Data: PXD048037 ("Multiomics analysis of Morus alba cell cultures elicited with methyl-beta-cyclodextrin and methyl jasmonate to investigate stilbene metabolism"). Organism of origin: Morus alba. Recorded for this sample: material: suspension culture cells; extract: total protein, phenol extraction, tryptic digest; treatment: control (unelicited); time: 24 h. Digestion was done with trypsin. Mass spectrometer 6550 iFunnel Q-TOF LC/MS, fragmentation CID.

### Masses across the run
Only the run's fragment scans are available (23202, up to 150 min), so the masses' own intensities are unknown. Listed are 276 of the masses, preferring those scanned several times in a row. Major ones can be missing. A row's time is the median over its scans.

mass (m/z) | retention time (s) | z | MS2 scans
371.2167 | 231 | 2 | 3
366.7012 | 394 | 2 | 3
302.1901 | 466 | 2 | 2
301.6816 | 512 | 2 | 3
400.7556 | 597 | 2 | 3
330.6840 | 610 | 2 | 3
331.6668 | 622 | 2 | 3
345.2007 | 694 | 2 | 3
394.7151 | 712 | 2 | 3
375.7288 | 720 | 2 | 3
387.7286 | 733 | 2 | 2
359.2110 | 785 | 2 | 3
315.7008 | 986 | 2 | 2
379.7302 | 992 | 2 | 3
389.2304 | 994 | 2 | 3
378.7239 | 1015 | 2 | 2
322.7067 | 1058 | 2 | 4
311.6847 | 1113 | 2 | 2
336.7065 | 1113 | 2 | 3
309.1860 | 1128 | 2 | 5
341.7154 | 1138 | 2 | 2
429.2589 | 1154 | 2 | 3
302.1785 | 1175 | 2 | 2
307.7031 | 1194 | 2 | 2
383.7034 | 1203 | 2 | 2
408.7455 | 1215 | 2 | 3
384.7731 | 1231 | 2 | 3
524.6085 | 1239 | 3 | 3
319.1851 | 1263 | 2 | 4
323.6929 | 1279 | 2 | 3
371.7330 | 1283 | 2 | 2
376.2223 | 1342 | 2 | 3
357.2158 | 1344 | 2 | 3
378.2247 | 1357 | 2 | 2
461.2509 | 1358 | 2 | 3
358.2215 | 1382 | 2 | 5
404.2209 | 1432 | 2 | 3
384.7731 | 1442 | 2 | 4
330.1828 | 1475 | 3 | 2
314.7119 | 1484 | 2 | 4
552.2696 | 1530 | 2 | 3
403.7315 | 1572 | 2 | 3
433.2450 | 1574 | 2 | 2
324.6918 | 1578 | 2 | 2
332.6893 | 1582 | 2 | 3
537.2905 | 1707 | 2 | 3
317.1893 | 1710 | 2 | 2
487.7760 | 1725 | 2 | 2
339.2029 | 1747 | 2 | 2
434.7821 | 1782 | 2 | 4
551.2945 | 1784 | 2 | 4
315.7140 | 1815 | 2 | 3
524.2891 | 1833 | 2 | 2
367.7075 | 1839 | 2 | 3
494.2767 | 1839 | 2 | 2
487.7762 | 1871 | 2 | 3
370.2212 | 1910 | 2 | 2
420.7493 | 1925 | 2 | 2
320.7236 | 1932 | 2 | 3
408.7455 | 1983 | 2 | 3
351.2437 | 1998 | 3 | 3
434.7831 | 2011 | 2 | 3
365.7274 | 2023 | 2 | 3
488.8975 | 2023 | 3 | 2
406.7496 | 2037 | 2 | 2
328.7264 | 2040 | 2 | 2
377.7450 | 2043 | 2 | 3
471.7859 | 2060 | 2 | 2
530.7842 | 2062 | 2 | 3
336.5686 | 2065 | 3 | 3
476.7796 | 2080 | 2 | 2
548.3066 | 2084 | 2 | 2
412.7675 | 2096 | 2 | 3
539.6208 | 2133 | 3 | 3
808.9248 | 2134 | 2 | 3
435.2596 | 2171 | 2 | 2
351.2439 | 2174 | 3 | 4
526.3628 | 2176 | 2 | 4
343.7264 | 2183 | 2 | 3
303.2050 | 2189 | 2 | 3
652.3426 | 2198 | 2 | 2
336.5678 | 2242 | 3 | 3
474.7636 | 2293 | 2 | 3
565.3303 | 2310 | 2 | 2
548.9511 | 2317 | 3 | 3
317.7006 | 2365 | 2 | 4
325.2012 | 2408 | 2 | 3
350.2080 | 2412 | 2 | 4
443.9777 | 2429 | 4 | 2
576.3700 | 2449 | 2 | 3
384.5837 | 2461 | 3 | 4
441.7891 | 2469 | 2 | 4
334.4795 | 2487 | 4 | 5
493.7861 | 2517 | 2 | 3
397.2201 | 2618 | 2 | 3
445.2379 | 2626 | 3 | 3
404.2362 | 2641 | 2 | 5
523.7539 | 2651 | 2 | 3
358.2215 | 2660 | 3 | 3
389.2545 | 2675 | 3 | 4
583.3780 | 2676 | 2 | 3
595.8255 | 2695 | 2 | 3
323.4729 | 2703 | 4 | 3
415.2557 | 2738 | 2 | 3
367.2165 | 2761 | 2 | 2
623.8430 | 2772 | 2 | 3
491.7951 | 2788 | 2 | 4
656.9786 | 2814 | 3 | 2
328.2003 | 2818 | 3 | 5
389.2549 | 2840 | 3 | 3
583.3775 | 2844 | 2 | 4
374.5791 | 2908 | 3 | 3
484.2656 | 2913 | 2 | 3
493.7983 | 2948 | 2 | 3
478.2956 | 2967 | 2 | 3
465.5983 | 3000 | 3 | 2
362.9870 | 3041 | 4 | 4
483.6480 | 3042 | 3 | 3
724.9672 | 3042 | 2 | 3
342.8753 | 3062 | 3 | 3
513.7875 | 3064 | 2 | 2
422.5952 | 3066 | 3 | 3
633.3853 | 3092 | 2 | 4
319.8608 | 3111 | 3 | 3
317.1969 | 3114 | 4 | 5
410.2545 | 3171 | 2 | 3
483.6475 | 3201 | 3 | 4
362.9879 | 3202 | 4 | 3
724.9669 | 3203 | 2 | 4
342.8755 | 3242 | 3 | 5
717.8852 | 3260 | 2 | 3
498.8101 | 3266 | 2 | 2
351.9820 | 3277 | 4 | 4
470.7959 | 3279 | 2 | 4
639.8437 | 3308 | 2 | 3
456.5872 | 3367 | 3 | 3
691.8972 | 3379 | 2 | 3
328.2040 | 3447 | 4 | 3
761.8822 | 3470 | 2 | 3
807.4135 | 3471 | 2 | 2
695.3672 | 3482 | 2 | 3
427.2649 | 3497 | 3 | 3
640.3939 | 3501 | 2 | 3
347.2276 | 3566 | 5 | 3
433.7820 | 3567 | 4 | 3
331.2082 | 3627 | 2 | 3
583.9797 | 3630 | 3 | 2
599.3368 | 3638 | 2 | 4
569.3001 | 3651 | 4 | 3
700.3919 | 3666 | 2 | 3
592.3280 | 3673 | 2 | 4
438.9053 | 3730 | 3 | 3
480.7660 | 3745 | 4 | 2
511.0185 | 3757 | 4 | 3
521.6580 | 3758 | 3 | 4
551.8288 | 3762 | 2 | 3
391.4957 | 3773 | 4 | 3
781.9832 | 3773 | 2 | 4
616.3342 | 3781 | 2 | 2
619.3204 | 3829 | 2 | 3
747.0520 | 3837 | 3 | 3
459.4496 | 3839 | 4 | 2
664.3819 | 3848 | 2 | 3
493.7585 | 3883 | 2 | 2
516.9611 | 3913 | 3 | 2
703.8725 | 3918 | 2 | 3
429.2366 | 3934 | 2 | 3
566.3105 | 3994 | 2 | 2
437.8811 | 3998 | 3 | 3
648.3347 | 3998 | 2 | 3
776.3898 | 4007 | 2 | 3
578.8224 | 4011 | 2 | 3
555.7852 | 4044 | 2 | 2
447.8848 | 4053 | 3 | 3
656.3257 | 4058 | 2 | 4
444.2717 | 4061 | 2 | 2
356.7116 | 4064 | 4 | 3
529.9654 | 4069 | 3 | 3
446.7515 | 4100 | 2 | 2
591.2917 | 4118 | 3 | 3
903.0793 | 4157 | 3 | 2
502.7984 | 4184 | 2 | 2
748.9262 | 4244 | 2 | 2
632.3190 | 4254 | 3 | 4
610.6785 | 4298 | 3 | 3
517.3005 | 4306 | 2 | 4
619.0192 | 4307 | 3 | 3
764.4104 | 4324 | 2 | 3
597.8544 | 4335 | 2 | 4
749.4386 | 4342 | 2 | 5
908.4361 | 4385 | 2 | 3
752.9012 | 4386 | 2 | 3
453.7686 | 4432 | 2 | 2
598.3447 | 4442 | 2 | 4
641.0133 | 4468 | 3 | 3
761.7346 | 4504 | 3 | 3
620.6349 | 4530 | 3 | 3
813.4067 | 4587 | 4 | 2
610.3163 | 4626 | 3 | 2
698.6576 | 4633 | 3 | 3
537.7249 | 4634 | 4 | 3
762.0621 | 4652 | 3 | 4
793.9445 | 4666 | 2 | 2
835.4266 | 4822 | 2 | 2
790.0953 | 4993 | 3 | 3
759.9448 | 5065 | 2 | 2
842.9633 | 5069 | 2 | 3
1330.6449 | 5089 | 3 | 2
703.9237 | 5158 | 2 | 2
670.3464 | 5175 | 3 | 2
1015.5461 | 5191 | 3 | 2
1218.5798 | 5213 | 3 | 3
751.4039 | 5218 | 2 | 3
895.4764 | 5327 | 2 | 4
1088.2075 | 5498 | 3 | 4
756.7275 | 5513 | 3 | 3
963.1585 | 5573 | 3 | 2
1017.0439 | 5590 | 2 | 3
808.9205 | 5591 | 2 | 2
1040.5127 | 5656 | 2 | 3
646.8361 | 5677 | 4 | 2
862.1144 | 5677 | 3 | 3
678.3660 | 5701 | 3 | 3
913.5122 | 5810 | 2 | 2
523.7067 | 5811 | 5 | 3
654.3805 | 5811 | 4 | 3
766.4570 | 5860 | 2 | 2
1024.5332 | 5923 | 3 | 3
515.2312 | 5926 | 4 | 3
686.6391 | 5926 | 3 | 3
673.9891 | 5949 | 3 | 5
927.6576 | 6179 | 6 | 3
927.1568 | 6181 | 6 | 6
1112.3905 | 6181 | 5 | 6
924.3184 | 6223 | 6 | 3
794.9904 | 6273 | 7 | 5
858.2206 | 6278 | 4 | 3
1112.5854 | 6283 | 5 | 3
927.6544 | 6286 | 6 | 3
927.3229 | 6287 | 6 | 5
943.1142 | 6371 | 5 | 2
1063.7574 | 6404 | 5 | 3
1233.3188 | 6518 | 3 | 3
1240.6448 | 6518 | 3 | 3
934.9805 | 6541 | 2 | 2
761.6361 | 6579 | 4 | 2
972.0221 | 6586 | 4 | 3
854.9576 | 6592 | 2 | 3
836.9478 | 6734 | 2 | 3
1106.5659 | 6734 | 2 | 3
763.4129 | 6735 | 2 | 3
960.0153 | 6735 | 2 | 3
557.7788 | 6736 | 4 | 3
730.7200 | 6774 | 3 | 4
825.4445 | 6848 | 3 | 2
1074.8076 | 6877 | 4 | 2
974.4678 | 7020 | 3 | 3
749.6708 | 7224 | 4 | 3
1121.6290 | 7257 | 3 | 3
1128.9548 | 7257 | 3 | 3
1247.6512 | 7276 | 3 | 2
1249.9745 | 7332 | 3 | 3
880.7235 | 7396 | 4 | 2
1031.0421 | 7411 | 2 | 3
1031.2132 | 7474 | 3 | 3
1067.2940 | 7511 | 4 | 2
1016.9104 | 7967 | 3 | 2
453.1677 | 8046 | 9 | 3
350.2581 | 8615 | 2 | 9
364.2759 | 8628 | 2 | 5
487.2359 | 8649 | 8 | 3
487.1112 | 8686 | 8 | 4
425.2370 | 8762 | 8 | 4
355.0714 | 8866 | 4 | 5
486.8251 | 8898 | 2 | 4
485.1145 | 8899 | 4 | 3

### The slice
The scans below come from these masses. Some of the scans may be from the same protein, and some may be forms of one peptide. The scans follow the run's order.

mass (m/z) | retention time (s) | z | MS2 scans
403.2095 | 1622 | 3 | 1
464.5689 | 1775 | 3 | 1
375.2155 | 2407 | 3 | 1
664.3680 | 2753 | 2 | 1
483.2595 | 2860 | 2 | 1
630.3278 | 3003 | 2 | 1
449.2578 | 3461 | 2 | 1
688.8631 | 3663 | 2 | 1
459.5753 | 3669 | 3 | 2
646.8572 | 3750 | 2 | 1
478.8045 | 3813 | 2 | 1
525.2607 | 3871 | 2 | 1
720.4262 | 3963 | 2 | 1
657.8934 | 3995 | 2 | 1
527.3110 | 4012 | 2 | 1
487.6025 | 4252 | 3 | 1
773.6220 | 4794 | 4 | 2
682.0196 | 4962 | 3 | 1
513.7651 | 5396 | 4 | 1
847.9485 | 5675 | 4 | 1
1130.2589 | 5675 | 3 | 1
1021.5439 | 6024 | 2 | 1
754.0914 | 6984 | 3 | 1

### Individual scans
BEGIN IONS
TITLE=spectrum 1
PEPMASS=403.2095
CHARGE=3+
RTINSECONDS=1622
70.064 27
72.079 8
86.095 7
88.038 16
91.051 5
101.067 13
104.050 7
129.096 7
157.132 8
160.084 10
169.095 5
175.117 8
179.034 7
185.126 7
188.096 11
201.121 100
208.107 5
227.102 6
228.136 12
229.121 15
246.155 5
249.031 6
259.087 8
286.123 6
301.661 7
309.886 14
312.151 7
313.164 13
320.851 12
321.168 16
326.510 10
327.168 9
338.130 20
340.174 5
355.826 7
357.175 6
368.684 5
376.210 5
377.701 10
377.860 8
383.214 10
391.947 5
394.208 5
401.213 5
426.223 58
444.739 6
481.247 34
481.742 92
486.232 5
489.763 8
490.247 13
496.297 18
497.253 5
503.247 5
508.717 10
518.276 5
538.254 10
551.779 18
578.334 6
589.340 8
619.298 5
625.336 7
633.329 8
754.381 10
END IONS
Labelled peaks:
70.064  imm P
86.095  imm L/I
88.038  a_1
175.117  y_1
201.121  a_2
227.102  internal PE
229.121  b_2
246.155  y_2
327.168  y_8+++
357.175  b_3
368.684  y_6-H2O++
377.701  y_6++
383.214  y_3
426.223  y_7++
481.247  y_8-H2O++
481.742  b_8++
490.247  y_8++
496.297  y_4
625.336  y_5
754.381  y_6
Best candidate: DIQPEELHAR 0.99
Source protein: Chaperone surA (L484_004376, W9RAX5, Morus notabilis)

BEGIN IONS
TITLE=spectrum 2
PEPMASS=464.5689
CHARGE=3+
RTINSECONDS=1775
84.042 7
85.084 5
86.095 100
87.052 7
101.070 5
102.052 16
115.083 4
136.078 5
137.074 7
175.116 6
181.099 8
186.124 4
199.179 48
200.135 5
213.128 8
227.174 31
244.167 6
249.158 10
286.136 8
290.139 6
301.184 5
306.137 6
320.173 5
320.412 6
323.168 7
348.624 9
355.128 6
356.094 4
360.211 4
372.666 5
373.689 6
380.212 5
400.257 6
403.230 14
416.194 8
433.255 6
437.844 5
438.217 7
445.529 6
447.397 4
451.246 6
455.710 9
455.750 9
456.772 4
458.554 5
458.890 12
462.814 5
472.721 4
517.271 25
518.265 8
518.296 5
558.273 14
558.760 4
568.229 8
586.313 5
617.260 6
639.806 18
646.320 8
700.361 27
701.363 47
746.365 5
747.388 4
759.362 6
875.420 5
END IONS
Labelled peaks:
86.095  imm L/I
136.078  imm Y
175.116  y_1
249.158  a_2
323.168  b_5++
373.689  b_6++
403.230  y_3
433.255  b_3
438.217  b_7++
458.890  parent-NH3+++
517.271  y_4
558.273  y_9++
639.806  y_10++
646.320  y_5
875.420  b_7
Best candidate: LYRPDTENLDR 0.99
Source protein: Putative carboxylesterase 2 (L484_003376, W9QXL6, Morus notabilis)

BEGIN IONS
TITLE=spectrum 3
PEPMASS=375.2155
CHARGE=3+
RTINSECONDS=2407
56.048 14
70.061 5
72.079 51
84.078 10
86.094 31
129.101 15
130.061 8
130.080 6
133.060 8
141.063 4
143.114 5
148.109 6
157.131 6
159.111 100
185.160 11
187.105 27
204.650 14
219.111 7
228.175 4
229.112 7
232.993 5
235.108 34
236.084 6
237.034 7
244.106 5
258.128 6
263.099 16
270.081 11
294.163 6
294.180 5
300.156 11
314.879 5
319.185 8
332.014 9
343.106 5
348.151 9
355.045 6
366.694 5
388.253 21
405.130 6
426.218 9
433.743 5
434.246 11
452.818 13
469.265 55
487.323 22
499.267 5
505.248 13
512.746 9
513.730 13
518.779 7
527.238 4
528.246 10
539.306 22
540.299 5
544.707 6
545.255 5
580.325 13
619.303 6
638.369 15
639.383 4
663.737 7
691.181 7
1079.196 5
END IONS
Labelled peaks:
72.079  imm V
86.094  imm L/I
159.111  a_2
187.105  b_2
294.163  y_2-H2O
300.156  internal ADI
426.218  y_3
433.743  y_7++
469.265  y_8++
539.306  y_4
638.369  y_5
Best candidate: SVADIVINHR 0.90
Source protein: Alpha-amylase (L484_006340, W9S839, Morus notabilis)

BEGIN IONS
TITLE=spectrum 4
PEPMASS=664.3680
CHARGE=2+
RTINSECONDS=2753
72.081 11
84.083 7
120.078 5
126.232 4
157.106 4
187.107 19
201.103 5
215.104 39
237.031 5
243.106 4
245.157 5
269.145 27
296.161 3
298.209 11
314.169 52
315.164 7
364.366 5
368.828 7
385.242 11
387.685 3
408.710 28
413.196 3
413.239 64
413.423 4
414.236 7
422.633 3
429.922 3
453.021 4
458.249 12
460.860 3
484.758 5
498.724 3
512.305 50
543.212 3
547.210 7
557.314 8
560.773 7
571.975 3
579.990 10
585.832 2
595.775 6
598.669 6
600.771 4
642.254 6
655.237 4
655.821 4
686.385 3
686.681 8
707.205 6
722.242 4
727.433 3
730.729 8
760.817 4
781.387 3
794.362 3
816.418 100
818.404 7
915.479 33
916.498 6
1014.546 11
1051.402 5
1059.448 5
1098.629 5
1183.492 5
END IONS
Labelled peaks:
72.081  imm V
157.106  y_1-H2O
187.107  a_2
215.104  b_2
296.161  b_3-H2O
298.209  internal VVV
314.169  b_3
315.164  internal GVSA
385.242  a_4
408.710  y_8++
413.239  b_4
458.249  y_9++
512.305  b_5
557.314  y_11++
816.418  y_8
915.479  y_9
1014.546  y_10
Best candidate: DVVVVPETGVSAR 0.90
Source protein: Putative carboxylesterase 2 (L484_003376, W9QXL6, Morus notabilis)

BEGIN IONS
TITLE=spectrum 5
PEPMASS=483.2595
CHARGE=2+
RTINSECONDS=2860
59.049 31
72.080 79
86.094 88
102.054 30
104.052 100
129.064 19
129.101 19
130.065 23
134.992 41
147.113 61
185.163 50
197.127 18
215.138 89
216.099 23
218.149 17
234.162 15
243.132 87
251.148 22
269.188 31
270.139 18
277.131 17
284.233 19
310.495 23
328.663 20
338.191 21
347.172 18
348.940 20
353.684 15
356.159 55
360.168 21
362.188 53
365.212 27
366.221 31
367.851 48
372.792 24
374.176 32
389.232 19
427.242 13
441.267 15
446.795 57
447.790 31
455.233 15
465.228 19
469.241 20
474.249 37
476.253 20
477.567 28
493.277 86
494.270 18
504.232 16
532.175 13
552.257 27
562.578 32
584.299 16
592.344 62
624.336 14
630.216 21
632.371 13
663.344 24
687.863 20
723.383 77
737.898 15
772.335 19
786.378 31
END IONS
Labelled peaks:
72.080  imm V
86.094  imm L/I
102.054  a_1
104.052  imm M
129.101  y_1-H2O
147.113  y_1
215.138  a_2
218.149  y_2
243.132  b_2
347.172  internal QFA
353.684  y_6-NH3++
356.159  b_3-H2O
365.212  y_3
374.176  b_3
455.233  b_4-H2O
474.249  parent-H2O++
476.253  y_4-NH3
493.277  y_4
592.344  y_5
723.383  y_6
Best candidate: EIMVQFAK 0.99
Source protein: Serine/arginine-rich splicing factor 2 (L484_021576, W9RSV8, Morus notabilis)

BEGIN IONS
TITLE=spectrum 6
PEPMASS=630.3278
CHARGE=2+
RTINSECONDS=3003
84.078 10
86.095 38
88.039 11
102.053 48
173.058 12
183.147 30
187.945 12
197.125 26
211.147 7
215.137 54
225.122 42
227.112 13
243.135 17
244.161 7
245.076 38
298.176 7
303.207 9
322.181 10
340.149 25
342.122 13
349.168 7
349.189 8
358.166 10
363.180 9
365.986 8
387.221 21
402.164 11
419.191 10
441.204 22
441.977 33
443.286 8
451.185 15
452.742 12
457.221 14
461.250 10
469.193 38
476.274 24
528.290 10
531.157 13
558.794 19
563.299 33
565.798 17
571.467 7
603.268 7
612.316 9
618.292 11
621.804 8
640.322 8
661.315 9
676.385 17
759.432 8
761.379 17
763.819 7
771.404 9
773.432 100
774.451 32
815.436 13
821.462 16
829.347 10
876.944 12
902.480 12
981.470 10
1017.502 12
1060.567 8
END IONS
Labelled peaks:
86.095  imm L/I
88.039  imm D
102.053  a_1
215.137  a_2
225.122  b_2-H2O
243.135  b_2
245.076  internal DE
298.176  internal PLS
340.149  b_3-H2O
358.166  b_3
387.221  y_7++
469.193  b_4-H2O
476.274  y_4
563.299  y_5
565.798  y_10++
621.804  parent-NH3++
676.385  y_6
773.432  y_7
902.480  y_8
1017.502  y_9
Best candidate: ELDEPLSLTDK 0.90
Source protein: Calnexin homolog (L484_004691, W9S9M2, Morus notabilis)

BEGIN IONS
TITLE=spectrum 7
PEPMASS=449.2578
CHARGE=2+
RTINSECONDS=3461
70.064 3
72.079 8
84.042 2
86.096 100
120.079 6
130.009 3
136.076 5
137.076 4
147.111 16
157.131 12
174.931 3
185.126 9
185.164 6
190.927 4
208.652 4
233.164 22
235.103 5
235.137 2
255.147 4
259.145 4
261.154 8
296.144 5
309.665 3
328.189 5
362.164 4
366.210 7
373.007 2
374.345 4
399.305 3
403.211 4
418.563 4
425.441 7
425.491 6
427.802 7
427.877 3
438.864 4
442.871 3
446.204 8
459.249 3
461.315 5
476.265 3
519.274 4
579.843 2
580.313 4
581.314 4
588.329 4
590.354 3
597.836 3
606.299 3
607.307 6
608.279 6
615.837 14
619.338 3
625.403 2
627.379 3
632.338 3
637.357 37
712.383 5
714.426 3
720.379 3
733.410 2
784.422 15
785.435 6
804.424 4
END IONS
Labelled peaks:
72.079  imm V
86.096  imm L/I
120.079  imm F
136.076  imm Y
147.111  y_1
233.164  a_2
328.189  internal DVL
588.329  b_5
619.338  y_5-H2O
637.357  y_5
784.422  y_6
Best candidate: IFDVLYK 0.90
Source protein: Calnexin homolog (L484_004691, W9S9M2, Morus notabilis)

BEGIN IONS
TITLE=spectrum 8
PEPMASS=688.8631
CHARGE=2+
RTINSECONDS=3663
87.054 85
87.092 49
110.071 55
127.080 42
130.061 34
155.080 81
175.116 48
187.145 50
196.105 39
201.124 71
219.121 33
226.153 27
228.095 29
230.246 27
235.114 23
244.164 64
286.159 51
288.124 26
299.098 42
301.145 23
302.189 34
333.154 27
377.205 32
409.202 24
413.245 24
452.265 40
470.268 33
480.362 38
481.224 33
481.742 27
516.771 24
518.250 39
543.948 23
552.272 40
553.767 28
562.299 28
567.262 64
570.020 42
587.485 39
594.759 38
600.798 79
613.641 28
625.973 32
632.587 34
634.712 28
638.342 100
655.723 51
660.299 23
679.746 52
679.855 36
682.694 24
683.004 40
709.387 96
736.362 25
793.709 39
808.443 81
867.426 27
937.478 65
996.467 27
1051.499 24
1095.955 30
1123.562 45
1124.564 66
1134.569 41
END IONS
Labelled peaks:
110.071  imm H
155.080  b_2
226.153  a_3
244.164  y_2
452.265  y_4
553.767  y_9-NH3++
638.342  y_5
679.855  parent-H2O++
709.387  y_6
808.443  y_7
937.478  y_8
1123.562  y_9
Best candidate: GPVWEVAWAHPK 0.99
Source protein: a variant or close relative of Protein SEC13-like protein (L484_006848, W9R5V5, Morus notabilis)

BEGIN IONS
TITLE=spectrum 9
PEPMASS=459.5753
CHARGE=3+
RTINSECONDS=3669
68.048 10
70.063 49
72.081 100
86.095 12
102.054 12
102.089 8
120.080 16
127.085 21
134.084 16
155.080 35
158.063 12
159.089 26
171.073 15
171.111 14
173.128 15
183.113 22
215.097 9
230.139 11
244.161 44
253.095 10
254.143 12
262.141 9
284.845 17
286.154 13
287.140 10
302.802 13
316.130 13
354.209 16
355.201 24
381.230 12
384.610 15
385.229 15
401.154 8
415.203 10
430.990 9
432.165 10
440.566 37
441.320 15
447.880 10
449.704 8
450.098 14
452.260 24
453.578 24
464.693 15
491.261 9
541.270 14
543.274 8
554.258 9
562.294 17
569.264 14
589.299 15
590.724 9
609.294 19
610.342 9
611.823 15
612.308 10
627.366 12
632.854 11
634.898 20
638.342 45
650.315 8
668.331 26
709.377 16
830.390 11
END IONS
Same neutral mass as scan 8, at another charge and at about the same time. Shared peaks include scan 8's b_2, y_2, y_4, y_5 and y_6.
Labelled peaks:
70.063  imm P
72.081  imm V
102.054  imm E
127.085  a_2
155.080  b_2
159.089  imm W
171.111  internal VA
244.161  y_2
286.154  internal VW
316.130  internal WE
381.230  y_3
440.566  y_11+++
452.260  y_4
453.578  parent-H2O+++
562.294  y_9++
569.264  b_5
611.823  y_10++
638.342  y_5
668.331  b_6
709.377  y_6
Best candidate: GPVWEVAWAHPK 0.99
Source protein: a variant or close relative of Protein SEC13-like protein (L484_006848, W9R5V5, Morus notabilis)

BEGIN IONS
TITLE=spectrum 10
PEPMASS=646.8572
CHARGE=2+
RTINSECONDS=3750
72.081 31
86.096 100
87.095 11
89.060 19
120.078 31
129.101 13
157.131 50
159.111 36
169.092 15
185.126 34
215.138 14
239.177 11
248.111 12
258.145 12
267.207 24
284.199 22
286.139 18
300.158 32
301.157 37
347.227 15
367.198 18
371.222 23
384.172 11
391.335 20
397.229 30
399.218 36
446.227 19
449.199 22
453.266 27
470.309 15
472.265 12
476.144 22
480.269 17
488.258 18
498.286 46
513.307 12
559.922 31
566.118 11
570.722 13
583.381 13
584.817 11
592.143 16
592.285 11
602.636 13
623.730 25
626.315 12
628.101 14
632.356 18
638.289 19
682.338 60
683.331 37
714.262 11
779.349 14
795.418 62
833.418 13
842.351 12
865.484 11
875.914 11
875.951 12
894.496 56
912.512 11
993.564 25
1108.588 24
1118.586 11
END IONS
Labelled peaks:
72.081  imm V
86.096  imm L/I
129.101  y_1-H2O
157.131  a_2
185.126  b_2
286.139  internal ADV
300.158  b_3
347.227  y_3
399.218  b_4
449.199  internal LGYD
498.286  b_5
682.338  y_6
795.418  y_7
894.496  y_8
993.564  y_9
1108.588  y_10
Best candidate: LADVVLGYDSLK 0.99
Source protein: Aldose 1-epimerase (L484_002001, W9RUZ9, Morus notabilis)

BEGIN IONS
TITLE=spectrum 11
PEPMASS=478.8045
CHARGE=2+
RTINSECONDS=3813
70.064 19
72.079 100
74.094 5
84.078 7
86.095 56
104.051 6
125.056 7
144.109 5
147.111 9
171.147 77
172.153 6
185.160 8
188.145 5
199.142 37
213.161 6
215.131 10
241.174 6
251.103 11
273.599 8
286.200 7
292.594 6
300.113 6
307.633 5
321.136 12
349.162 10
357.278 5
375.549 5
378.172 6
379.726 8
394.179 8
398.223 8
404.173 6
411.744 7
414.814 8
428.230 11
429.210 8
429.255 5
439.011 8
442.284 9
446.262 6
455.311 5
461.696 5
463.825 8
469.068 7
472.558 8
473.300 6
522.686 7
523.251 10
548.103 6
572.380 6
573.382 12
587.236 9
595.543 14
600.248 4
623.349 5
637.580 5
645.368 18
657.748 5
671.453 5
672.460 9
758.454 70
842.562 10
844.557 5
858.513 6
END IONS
Labelled peaks:
72.079  imm V
86.095  imm L/I
147.111  y_1
171.147  a_2
199.142  b_2
379.726  y_6++
429.255  y_7++
645.368  y_5
758.454  y_6
Best candidate: VVLWQLAK 0.70 / another sequence or form 0.30
Source protein: Large ribosomal subunit protein uL4m (L484_014155, W9R977, Morus notabilis), if the peptide is right

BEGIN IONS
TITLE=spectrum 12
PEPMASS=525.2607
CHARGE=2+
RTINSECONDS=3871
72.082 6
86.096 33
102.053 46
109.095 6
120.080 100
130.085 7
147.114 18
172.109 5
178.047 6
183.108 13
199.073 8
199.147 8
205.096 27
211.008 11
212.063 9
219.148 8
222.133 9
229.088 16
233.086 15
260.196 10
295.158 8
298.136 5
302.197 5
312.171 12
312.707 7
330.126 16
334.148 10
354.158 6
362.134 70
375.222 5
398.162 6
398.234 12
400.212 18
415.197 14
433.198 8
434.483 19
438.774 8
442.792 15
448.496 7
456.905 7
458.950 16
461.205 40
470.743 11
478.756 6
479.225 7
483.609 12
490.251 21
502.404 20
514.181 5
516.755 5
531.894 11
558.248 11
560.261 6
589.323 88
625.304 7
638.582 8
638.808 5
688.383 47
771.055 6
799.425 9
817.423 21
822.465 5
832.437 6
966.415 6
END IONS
Labelled peaks:
72.082  imm V
86.096  imm L/I
120.080  imm F
130.085  y_1-NH3
147.114  y_1
205.096  a_2
260.196  y_2
295.158  y_5++
330.126  internal VDD
362.134  b_3
375.222  y_3
400.212  y_7-H2O++
461.205  b_4
490.251  y_4
516.755  parent-NH3++
560.261  b_5
589.323  y_5
688.383  y_6
799.425  y_7-H2O
817.423  y_7
Best candidate: (+27.99)-GFEVVDDIK 0.90
Source protein: Peroxidase (L484_018475, W9SE23, Morus notabilis)

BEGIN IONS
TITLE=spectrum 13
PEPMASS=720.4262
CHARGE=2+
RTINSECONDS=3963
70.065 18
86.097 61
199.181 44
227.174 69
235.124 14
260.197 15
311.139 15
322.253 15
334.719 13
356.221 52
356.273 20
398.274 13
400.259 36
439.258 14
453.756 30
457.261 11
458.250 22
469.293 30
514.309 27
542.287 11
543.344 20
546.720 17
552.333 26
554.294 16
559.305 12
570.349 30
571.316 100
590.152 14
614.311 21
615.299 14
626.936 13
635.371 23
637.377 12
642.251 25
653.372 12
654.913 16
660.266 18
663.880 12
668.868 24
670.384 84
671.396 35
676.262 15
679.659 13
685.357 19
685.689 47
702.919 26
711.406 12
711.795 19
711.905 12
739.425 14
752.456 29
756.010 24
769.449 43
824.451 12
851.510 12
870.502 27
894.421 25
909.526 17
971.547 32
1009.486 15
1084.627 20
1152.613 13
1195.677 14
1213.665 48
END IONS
Labelled peaks:
70.065  imm P
86.097  imm L/I
199.181  a_2
227.174  b_2
356.221  b_3
400.259  y_4
457.261  internal IELT
469.293  b_4
552.333  b_5-H2O
554.294  y_6-NH3
570.349  b_5
571.316  y_6
653.372  y_7-NH3
663.880  y_13++
670.384  y_7
671.396  b_6
711.406  parent-H2O++
711.905  parent-NH3++
752.456  b_7-H2O
769.449  y_8
851.510  b_8-H2O
870.502  y_9
971.547  y_10
1084.627  y_11
1195.677  y_12-H2O
1213.665  y_12
Best candidate: LIELTTVVGNPGVK 0.99
Source protein: Beta-adaptin-like protein (L484_024245, W9QHB1, Morus notabilis)

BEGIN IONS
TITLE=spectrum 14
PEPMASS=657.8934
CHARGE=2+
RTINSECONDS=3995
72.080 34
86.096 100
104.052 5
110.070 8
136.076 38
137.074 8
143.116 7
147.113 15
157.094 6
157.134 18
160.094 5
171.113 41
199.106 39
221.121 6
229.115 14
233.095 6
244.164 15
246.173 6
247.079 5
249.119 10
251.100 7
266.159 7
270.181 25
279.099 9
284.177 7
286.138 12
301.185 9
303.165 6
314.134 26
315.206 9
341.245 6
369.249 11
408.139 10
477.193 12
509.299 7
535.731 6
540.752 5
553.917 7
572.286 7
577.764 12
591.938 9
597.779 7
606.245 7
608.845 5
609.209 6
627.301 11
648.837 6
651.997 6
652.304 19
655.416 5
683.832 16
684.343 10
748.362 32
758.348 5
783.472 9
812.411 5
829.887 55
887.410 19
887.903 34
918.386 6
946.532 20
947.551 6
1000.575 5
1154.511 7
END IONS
Labelled peaks:
72.080  imm V
86.096  imm L/I
136.076  imm Y
147.113  y_1
157.094  b_2
244.164  y_2
270.181  b_3
315.206  y_3
369.249  b_4
655.416  y_6
783.472  y_7
946.532  y_8
1000.575  b_9
Best candidate: VGLVYQINIAPK 0.99
Source protein: Peroxisomal multifunctional enzyme A (L484_006342, W9S007, Morus notabilis)

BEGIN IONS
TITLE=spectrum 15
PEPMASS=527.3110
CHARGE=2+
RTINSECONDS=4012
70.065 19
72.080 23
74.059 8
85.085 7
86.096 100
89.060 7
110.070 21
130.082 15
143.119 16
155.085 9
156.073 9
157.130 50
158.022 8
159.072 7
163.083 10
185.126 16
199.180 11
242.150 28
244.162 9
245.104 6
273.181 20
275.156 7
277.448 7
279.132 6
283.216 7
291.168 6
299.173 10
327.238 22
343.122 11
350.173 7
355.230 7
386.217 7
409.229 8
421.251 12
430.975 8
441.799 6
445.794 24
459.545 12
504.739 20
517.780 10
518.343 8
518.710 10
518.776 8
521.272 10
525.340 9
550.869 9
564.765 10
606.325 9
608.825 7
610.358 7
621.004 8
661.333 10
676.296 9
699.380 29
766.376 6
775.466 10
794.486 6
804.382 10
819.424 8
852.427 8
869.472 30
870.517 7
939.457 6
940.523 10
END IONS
Labelled peaks:
70.065  imm P
86.096  imm L/I
110.070  imm H
157.130  a_2
185.126  b_2
242.150  b_3
279.132  y_2
327.238  a_4
355.230  b_4
421.251  internal GLIH
525.340  b_6
699.380  y_6
775.466  b_8
869.472  y_8
940.523  y_9
Best candidate: IAGIGLIHPY 0.98
Source protein: Putative carboxylesterase 2 (L484_003376, W9QXL6, Morus notabilis)

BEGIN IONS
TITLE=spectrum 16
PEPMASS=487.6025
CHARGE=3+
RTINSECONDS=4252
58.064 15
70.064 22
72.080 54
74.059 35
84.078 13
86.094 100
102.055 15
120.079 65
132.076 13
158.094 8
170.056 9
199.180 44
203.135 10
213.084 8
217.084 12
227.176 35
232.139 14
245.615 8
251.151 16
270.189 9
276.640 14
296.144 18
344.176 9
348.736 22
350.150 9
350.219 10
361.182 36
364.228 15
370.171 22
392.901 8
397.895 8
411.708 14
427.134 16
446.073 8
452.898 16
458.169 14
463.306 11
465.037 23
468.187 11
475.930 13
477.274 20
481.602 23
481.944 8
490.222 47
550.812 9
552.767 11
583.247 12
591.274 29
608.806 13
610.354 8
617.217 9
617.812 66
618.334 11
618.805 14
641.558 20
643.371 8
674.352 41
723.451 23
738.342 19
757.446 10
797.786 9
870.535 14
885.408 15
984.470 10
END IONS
Labelled peaks:
72.080  imm V
74.059  imm T
86.094  imm L/I
102.055  imm E
120.079  imm F
158.094  y_1-NH3
199.180  a_2
227.176  b_2
232.139  y_2
245.615  y_4++
251.151  internal LH
296.144  y_5++
350.219  internal LHV
361.182  y_3
481.602  parent-H2O+++
490.222  y_4
550.812  b_9++
552.767  y_9-NH3++
591.274  y_5
608.806  y_10-H2O++
617.812  y_10++
674.352  y_11++
723.451  b_6
738.342  y_6
870.535  b_7
885.408  y_7
984.470  y_8
Best candidate: ILLHVFFTEEGR 0.99
Source protein: Beta-adaptin-like protein (L484_024245, W9QHB1, Morus notabilis)

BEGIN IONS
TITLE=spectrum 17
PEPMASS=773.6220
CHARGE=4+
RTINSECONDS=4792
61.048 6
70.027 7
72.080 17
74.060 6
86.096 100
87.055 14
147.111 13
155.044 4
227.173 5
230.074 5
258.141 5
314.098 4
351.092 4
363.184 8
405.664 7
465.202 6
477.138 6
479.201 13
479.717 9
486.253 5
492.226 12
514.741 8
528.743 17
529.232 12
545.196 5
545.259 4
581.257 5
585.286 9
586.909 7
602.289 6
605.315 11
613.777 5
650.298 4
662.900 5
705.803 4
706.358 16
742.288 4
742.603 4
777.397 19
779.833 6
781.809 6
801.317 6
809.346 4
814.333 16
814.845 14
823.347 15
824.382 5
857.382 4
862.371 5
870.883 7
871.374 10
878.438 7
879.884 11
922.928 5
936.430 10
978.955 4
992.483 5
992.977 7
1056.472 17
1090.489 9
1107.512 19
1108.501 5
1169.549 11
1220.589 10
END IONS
Labelled peaks:
72.080  imm V
74.060  y_1++
86.096  imm L/I
87.055  imm N
147.111  y_1
227.173  internal LL
230.074  internal DN
258.141  y_2-H2O
363.184  y_3
405.664  b_6++
479.201  b_7++
492.226  y_4
528.743  b_8++
545.259  y_10-H2O++
585.286  b_9++
602.289  y_11-NH3++
605.315  y_5
613.777  b_10++
650.298  b_5
706.358  y_6
777.397  y_7
779.833  b_13++
814.333  b_14-H2O++
823.347  b_14++
870.883  b_15-H2O++
878.438  y_8
879.884  b_15++
936.430  b_16++
992.483  y_9
992.977  b_17++
1056.472  b_8
1090.489  y_10-NH3
1107.512  y_10
1169.549  b_9
1220.589  y_11
Best candidate: LHFHDC(+57.02)FVIGC(+57.02)DGSLLLDNTATIESEK 0.99
Source protein: Peroxidase (L484_018475, W9SE23, Morus notabilis)

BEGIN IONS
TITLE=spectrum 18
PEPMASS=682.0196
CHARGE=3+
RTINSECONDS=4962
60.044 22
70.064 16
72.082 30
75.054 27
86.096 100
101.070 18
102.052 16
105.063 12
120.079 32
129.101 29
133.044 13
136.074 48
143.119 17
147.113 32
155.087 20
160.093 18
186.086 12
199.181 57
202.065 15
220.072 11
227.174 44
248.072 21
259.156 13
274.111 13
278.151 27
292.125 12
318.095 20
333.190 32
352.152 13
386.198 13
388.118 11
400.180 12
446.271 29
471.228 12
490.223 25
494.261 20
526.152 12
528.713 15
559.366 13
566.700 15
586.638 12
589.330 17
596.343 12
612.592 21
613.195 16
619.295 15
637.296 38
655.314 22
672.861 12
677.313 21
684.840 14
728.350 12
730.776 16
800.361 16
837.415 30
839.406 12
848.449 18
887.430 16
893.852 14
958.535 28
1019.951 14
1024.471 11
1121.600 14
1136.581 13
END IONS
Labelled peaks:
60.044  imm S
72.082  imm V
86.096  imm L/I
101.070  imm Q
120.079  imm F
129.101  y_1-H2O
133.044  imm C(cam)
136.074  imm Y
147.113  y_1
292.125  b_3
333.190  y_2
400.180  internal DGQV
446.271  y_3
559.366  y_4
589.330  b_6
684.840  y_11++
728.350  y_12++
958.535  y_8
1121.600  y_9
Best candidate: FGSILASC(+57.02)SYDGQVIIWK 0.90
Source protein: Protein SEC13-like protein (L484_006848, W9R5V5, Morus notabilis)

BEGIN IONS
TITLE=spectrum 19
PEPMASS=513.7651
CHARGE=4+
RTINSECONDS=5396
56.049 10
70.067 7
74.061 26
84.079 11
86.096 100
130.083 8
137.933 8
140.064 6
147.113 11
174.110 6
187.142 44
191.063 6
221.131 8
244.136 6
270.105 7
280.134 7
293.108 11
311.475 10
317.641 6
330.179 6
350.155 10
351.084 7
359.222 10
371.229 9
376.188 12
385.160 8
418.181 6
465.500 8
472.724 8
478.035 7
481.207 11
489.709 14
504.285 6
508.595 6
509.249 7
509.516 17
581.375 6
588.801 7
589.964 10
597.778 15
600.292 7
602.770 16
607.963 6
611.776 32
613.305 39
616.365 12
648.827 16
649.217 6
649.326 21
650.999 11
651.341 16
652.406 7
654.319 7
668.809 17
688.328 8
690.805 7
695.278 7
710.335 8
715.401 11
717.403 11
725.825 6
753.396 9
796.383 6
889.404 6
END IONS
Labelled peaks: no ion series assigned
Best candidate: no peptide assigned

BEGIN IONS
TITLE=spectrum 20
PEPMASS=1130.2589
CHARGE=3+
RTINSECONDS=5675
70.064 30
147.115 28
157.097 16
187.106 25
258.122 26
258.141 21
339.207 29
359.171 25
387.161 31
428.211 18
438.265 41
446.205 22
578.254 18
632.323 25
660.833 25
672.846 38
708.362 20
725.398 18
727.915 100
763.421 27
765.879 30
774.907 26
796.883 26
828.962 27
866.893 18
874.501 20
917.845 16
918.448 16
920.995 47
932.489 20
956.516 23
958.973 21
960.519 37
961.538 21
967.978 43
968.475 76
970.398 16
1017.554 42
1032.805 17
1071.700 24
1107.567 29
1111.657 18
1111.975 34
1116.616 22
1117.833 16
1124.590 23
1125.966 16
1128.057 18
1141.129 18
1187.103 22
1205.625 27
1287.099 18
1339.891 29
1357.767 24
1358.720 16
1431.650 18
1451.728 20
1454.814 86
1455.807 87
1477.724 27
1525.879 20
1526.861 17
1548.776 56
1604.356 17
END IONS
Labelled peaks:
70.064  imm P
147.115  y_1
157.097  internal VG
187.106  internal SV
258.122  internal WA
258.141  y_2-NH3
428.211  b_4
727.915  y_15++
763.421  y_16++
765.879  b_15-H2O++
774.907  b_15++
828.962  y_17++
920.995  y_19++
956.516  y_20++
958.973  b_19-H2O++
960.519  y_9
967.978  b_19++
968.475  b_19++ isotope
1017.554  y_10
1116.616  y_11
1124.590  parent-NH3+++
1128.057  b_23-H2O++
1357.767  y_14
1451.728  b_30++
1454.814  y_15
1455.807  y_15 isotope
1477.724  b_14
1525.879  y_16
1548.776  b_15
Best candidate: IDQAHPVGVTSVSWAPSMAPGALVGSGLTDLVQK 0.90
Source protein: Protein SEC13-like protein (L484_006848, W9R5V5, Morus notabilis)

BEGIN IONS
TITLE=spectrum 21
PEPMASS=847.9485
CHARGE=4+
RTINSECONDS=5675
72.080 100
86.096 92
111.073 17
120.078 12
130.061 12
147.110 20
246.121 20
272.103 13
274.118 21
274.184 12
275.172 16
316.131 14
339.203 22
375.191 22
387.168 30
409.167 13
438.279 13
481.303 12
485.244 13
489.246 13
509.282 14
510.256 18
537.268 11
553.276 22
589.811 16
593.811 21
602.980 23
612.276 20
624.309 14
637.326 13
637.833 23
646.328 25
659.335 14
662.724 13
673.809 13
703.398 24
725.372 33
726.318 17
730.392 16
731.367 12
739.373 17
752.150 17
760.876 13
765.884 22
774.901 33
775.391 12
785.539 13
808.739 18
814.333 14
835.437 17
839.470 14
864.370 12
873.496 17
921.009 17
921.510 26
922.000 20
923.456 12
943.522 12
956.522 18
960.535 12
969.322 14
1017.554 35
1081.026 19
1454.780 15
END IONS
The same neutral mass as scan 20, at another charge and at about the same time. The peaks in common include that scan's b_15++, y_1, y_9, y_10, y_19++ and y_20++.
Labelled peaks:
72.080  imm V
86.096  imm L/I
147.110  y_1
246.121  internal SW-CO
274.118  internal SW
275.172  y_2
316.131  internal PSM
339.203  internal PGAL
387.168  internal APSM
509.282  y_10++
553.276  b_11++
593.811  b_12-H2O++
637.326  b_13-H2O++
637.833  b_13-NH3++
646.328  b_13++
703.398  y_6
739.373  b_14++
765.884  b_15-H2O++
774.901  b_15++
873.496  y_8
921.009  y_19++
921.510  y_19++ isotope
923.456  b_18-H2O++
943.522  y_9-NH3
956.522  y_20++
960.535  y_9
1017.554  y_10
Best candidate: IDQAHPVGVTSVSWAPSMAPGALVGSGLTDLVQK 0.90
Source protein: Protein SEC13-like protein (L484_006848, W9R5V5, Morus notabilis)

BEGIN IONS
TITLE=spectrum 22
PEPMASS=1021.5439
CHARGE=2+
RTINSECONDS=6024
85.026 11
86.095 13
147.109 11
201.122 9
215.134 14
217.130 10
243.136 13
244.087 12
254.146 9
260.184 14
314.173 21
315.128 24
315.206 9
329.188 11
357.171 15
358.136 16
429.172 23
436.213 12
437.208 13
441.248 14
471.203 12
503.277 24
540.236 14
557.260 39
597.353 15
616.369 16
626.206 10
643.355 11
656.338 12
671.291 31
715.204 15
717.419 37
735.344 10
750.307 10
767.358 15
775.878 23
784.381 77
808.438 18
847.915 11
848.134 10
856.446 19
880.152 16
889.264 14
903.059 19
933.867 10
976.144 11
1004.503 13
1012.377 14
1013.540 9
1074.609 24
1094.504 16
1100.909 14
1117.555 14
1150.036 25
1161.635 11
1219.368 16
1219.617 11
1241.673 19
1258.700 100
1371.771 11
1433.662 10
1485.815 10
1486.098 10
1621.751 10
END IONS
Labelled peaks:
86.095  imm L/I
243.136  b_2
314.173  b_3
315.128  internal ANE
358.136  internal NEN
429.172  internal ANEN
503.277  y_4
540.236  b_5-NH3
557.260  b_5
616.369  y_5
671.291  b_6
717.419  y_6
767.358  b_7-NH3
784.381  b_7
856.446  y_15-NH3++
1074.609  y_9
1161.635  y_10
1241.673  y_11-NH3
1258.700  y_11
1371.771  y_12
1485.815  y_13
Best candidate: (+27.99)-TLANENLPSPFLTLDQLK 0.75 / T(+27.99)LANENLPSPFLTLDQLK 0.10 / another sequence or form 0.15
The doubt is over which residue is modified.
Source protein: Peroxidase (L484_018475, W9SE23, Morus notabilis)

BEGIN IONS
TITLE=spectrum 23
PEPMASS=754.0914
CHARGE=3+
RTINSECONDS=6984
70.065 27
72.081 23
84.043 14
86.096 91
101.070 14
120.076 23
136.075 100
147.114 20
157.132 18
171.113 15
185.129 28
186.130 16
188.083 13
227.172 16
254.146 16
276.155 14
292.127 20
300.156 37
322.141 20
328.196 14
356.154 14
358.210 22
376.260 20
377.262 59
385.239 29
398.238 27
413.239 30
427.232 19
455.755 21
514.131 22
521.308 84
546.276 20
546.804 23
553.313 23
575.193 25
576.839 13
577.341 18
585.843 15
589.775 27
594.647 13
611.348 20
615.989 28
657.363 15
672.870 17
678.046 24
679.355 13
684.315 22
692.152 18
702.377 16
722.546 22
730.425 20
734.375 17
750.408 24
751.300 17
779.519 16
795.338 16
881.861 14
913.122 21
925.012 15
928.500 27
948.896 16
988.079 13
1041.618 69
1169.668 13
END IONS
Labelled peaks:
70.065  imm P
86.096  imm L/I
101.070  imm Q
136.075  imm Y
147.114  y_1
157.132  a_2
185.129  b_2
276.155  y_2
300.156  b_3
322.141  internal SAY
358.210  internal LPF
413.239  b_4
521.308  y_9++
576.839  y_10-NH3++
577.341  y_10-NH3++ isotope
657.363  b_6
730.425  y_6
928.500  b_9
1041.618  y_9
1169.668  y_10
Best candidate: IADLPFLSAYQPTIIDLIEK 0.99
Source protein: Calnexin homolog (L484_004691, W9S9M2, Morus notabilis)

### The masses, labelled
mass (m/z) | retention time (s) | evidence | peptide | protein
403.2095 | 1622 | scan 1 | DIQPEELHAR | Chaperone surA (W9RAX5)
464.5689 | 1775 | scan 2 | LYRPDTENLDR | Putative carboxylesterase 2 (W9QXL6)
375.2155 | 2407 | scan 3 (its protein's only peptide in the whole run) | SVADIVINHR | Alpha-amylase (W9S839) (rests on one peptide)
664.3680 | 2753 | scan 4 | DVVVVPETGVSAR | Putative carboxylesterase 2 (W9QXL6)
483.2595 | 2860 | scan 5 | EIMVQFAK | Serine/arginine-rich splicing factor 2 (W9RSV8)
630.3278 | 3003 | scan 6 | ELDEPLSLTDK | Calnexin homolog (W9S9M2)
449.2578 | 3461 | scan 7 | IFDVLYK | Calnexin homolog (W9S9M2)
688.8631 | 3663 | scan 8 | GPVWEVAWAHPK | a variant or close relative of Protein SEC13-like protein (W9R5V5)
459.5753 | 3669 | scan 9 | GPVWEVAWAHPK | a variant or close relative of Protein SEC13-like protein (W9R5V5)
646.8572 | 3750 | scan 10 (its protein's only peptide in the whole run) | LADVVLGYDSLK | Aldose 1-epimerase (W9RUZ9) (rests on one peptide)
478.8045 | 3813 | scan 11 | VVLWQLAK (uncertain) | Large ribosomal subunit protein uL4m (W9R977), if the peptide is right
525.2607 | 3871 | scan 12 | (+27.99)-GFEVVDDIK | Peroxidase (W9SE23)
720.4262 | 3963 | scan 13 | LIELTTVVGNPGVK | Beta-adaptin-like protein (W9QHB1)
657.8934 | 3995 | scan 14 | VGLVYQINIAPK | Peroxisomal multifunctional enzyme A (W9S007)
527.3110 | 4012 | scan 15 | IAGIGLIHPY | Putative carboxylesterase 2 (W9QXL6)
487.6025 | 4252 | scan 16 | ILLHVFFTEEGR | Beta-adaptin-like protein (W9QHB1)
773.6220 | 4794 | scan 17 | LHFHDC(+57.02)FVIGC(+57.02)DGSLLLDNTATIESEK | Peroxidase (W9SE23)
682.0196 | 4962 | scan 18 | FGSILASC(+57.02)SYDGQVIIWK | Protein SEC13-like protein (W9R5V5)
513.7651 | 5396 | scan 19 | unassigned | -
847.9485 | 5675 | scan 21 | IDQAHPVGVTSVSWAPSMAPGALVGSGLTDLVQK | Protein SEC13-like protein (W9R5V5)
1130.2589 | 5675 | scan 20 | IDQAHPVGVTSVSWAPSMAPGALVGSGLTDLVQK | Protein SEC13-like protein (W9R5V5)
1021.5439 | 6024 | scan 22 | (+27.99)-TLANENLPSPFLTLDQLK (site uncertain) | Peroxidase (W9SE23)
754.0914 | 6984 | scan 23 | IADLPFLSAYQPTIIDLIEK | Calnexin homolog (W9S9M2)

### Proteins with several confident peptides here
- Scans 2, 4 and 15: 3 peptides of Putative carboxylesterase 2 (L484_003376, W9QXL6, Morus notabilis). These scans cover residues 48-71 and 190-199 of its 323 residues.
- Scans 6, 7 and 23: 3 peptides of Calnexin homolog (L484_004691, W9S9M2, Morus notabilis). These scans cover residues 85-95 and 435-461 of its 548 residues.
- Scans 8, 9, 18, 20 and 21: 3 peptides of Protein SEC13-like protein (L484_006848, W9R5V5, Morus notabilis) or of its close relatives.
- Scans 12, 17 and 22: 3 peptides of Peroxidase (L484_018475, W9SE23, Morus notabilis). These scans cover residues 60-86, 97-105 and 153-170 of its 339 residues.
- Scans 13 and 16: 2 peptides of Beta-adaptin-like protein (L484_024245, W9QHB1, Morus notabilis). These scans cover residues 786-797 and 867-880 of its 904 residues.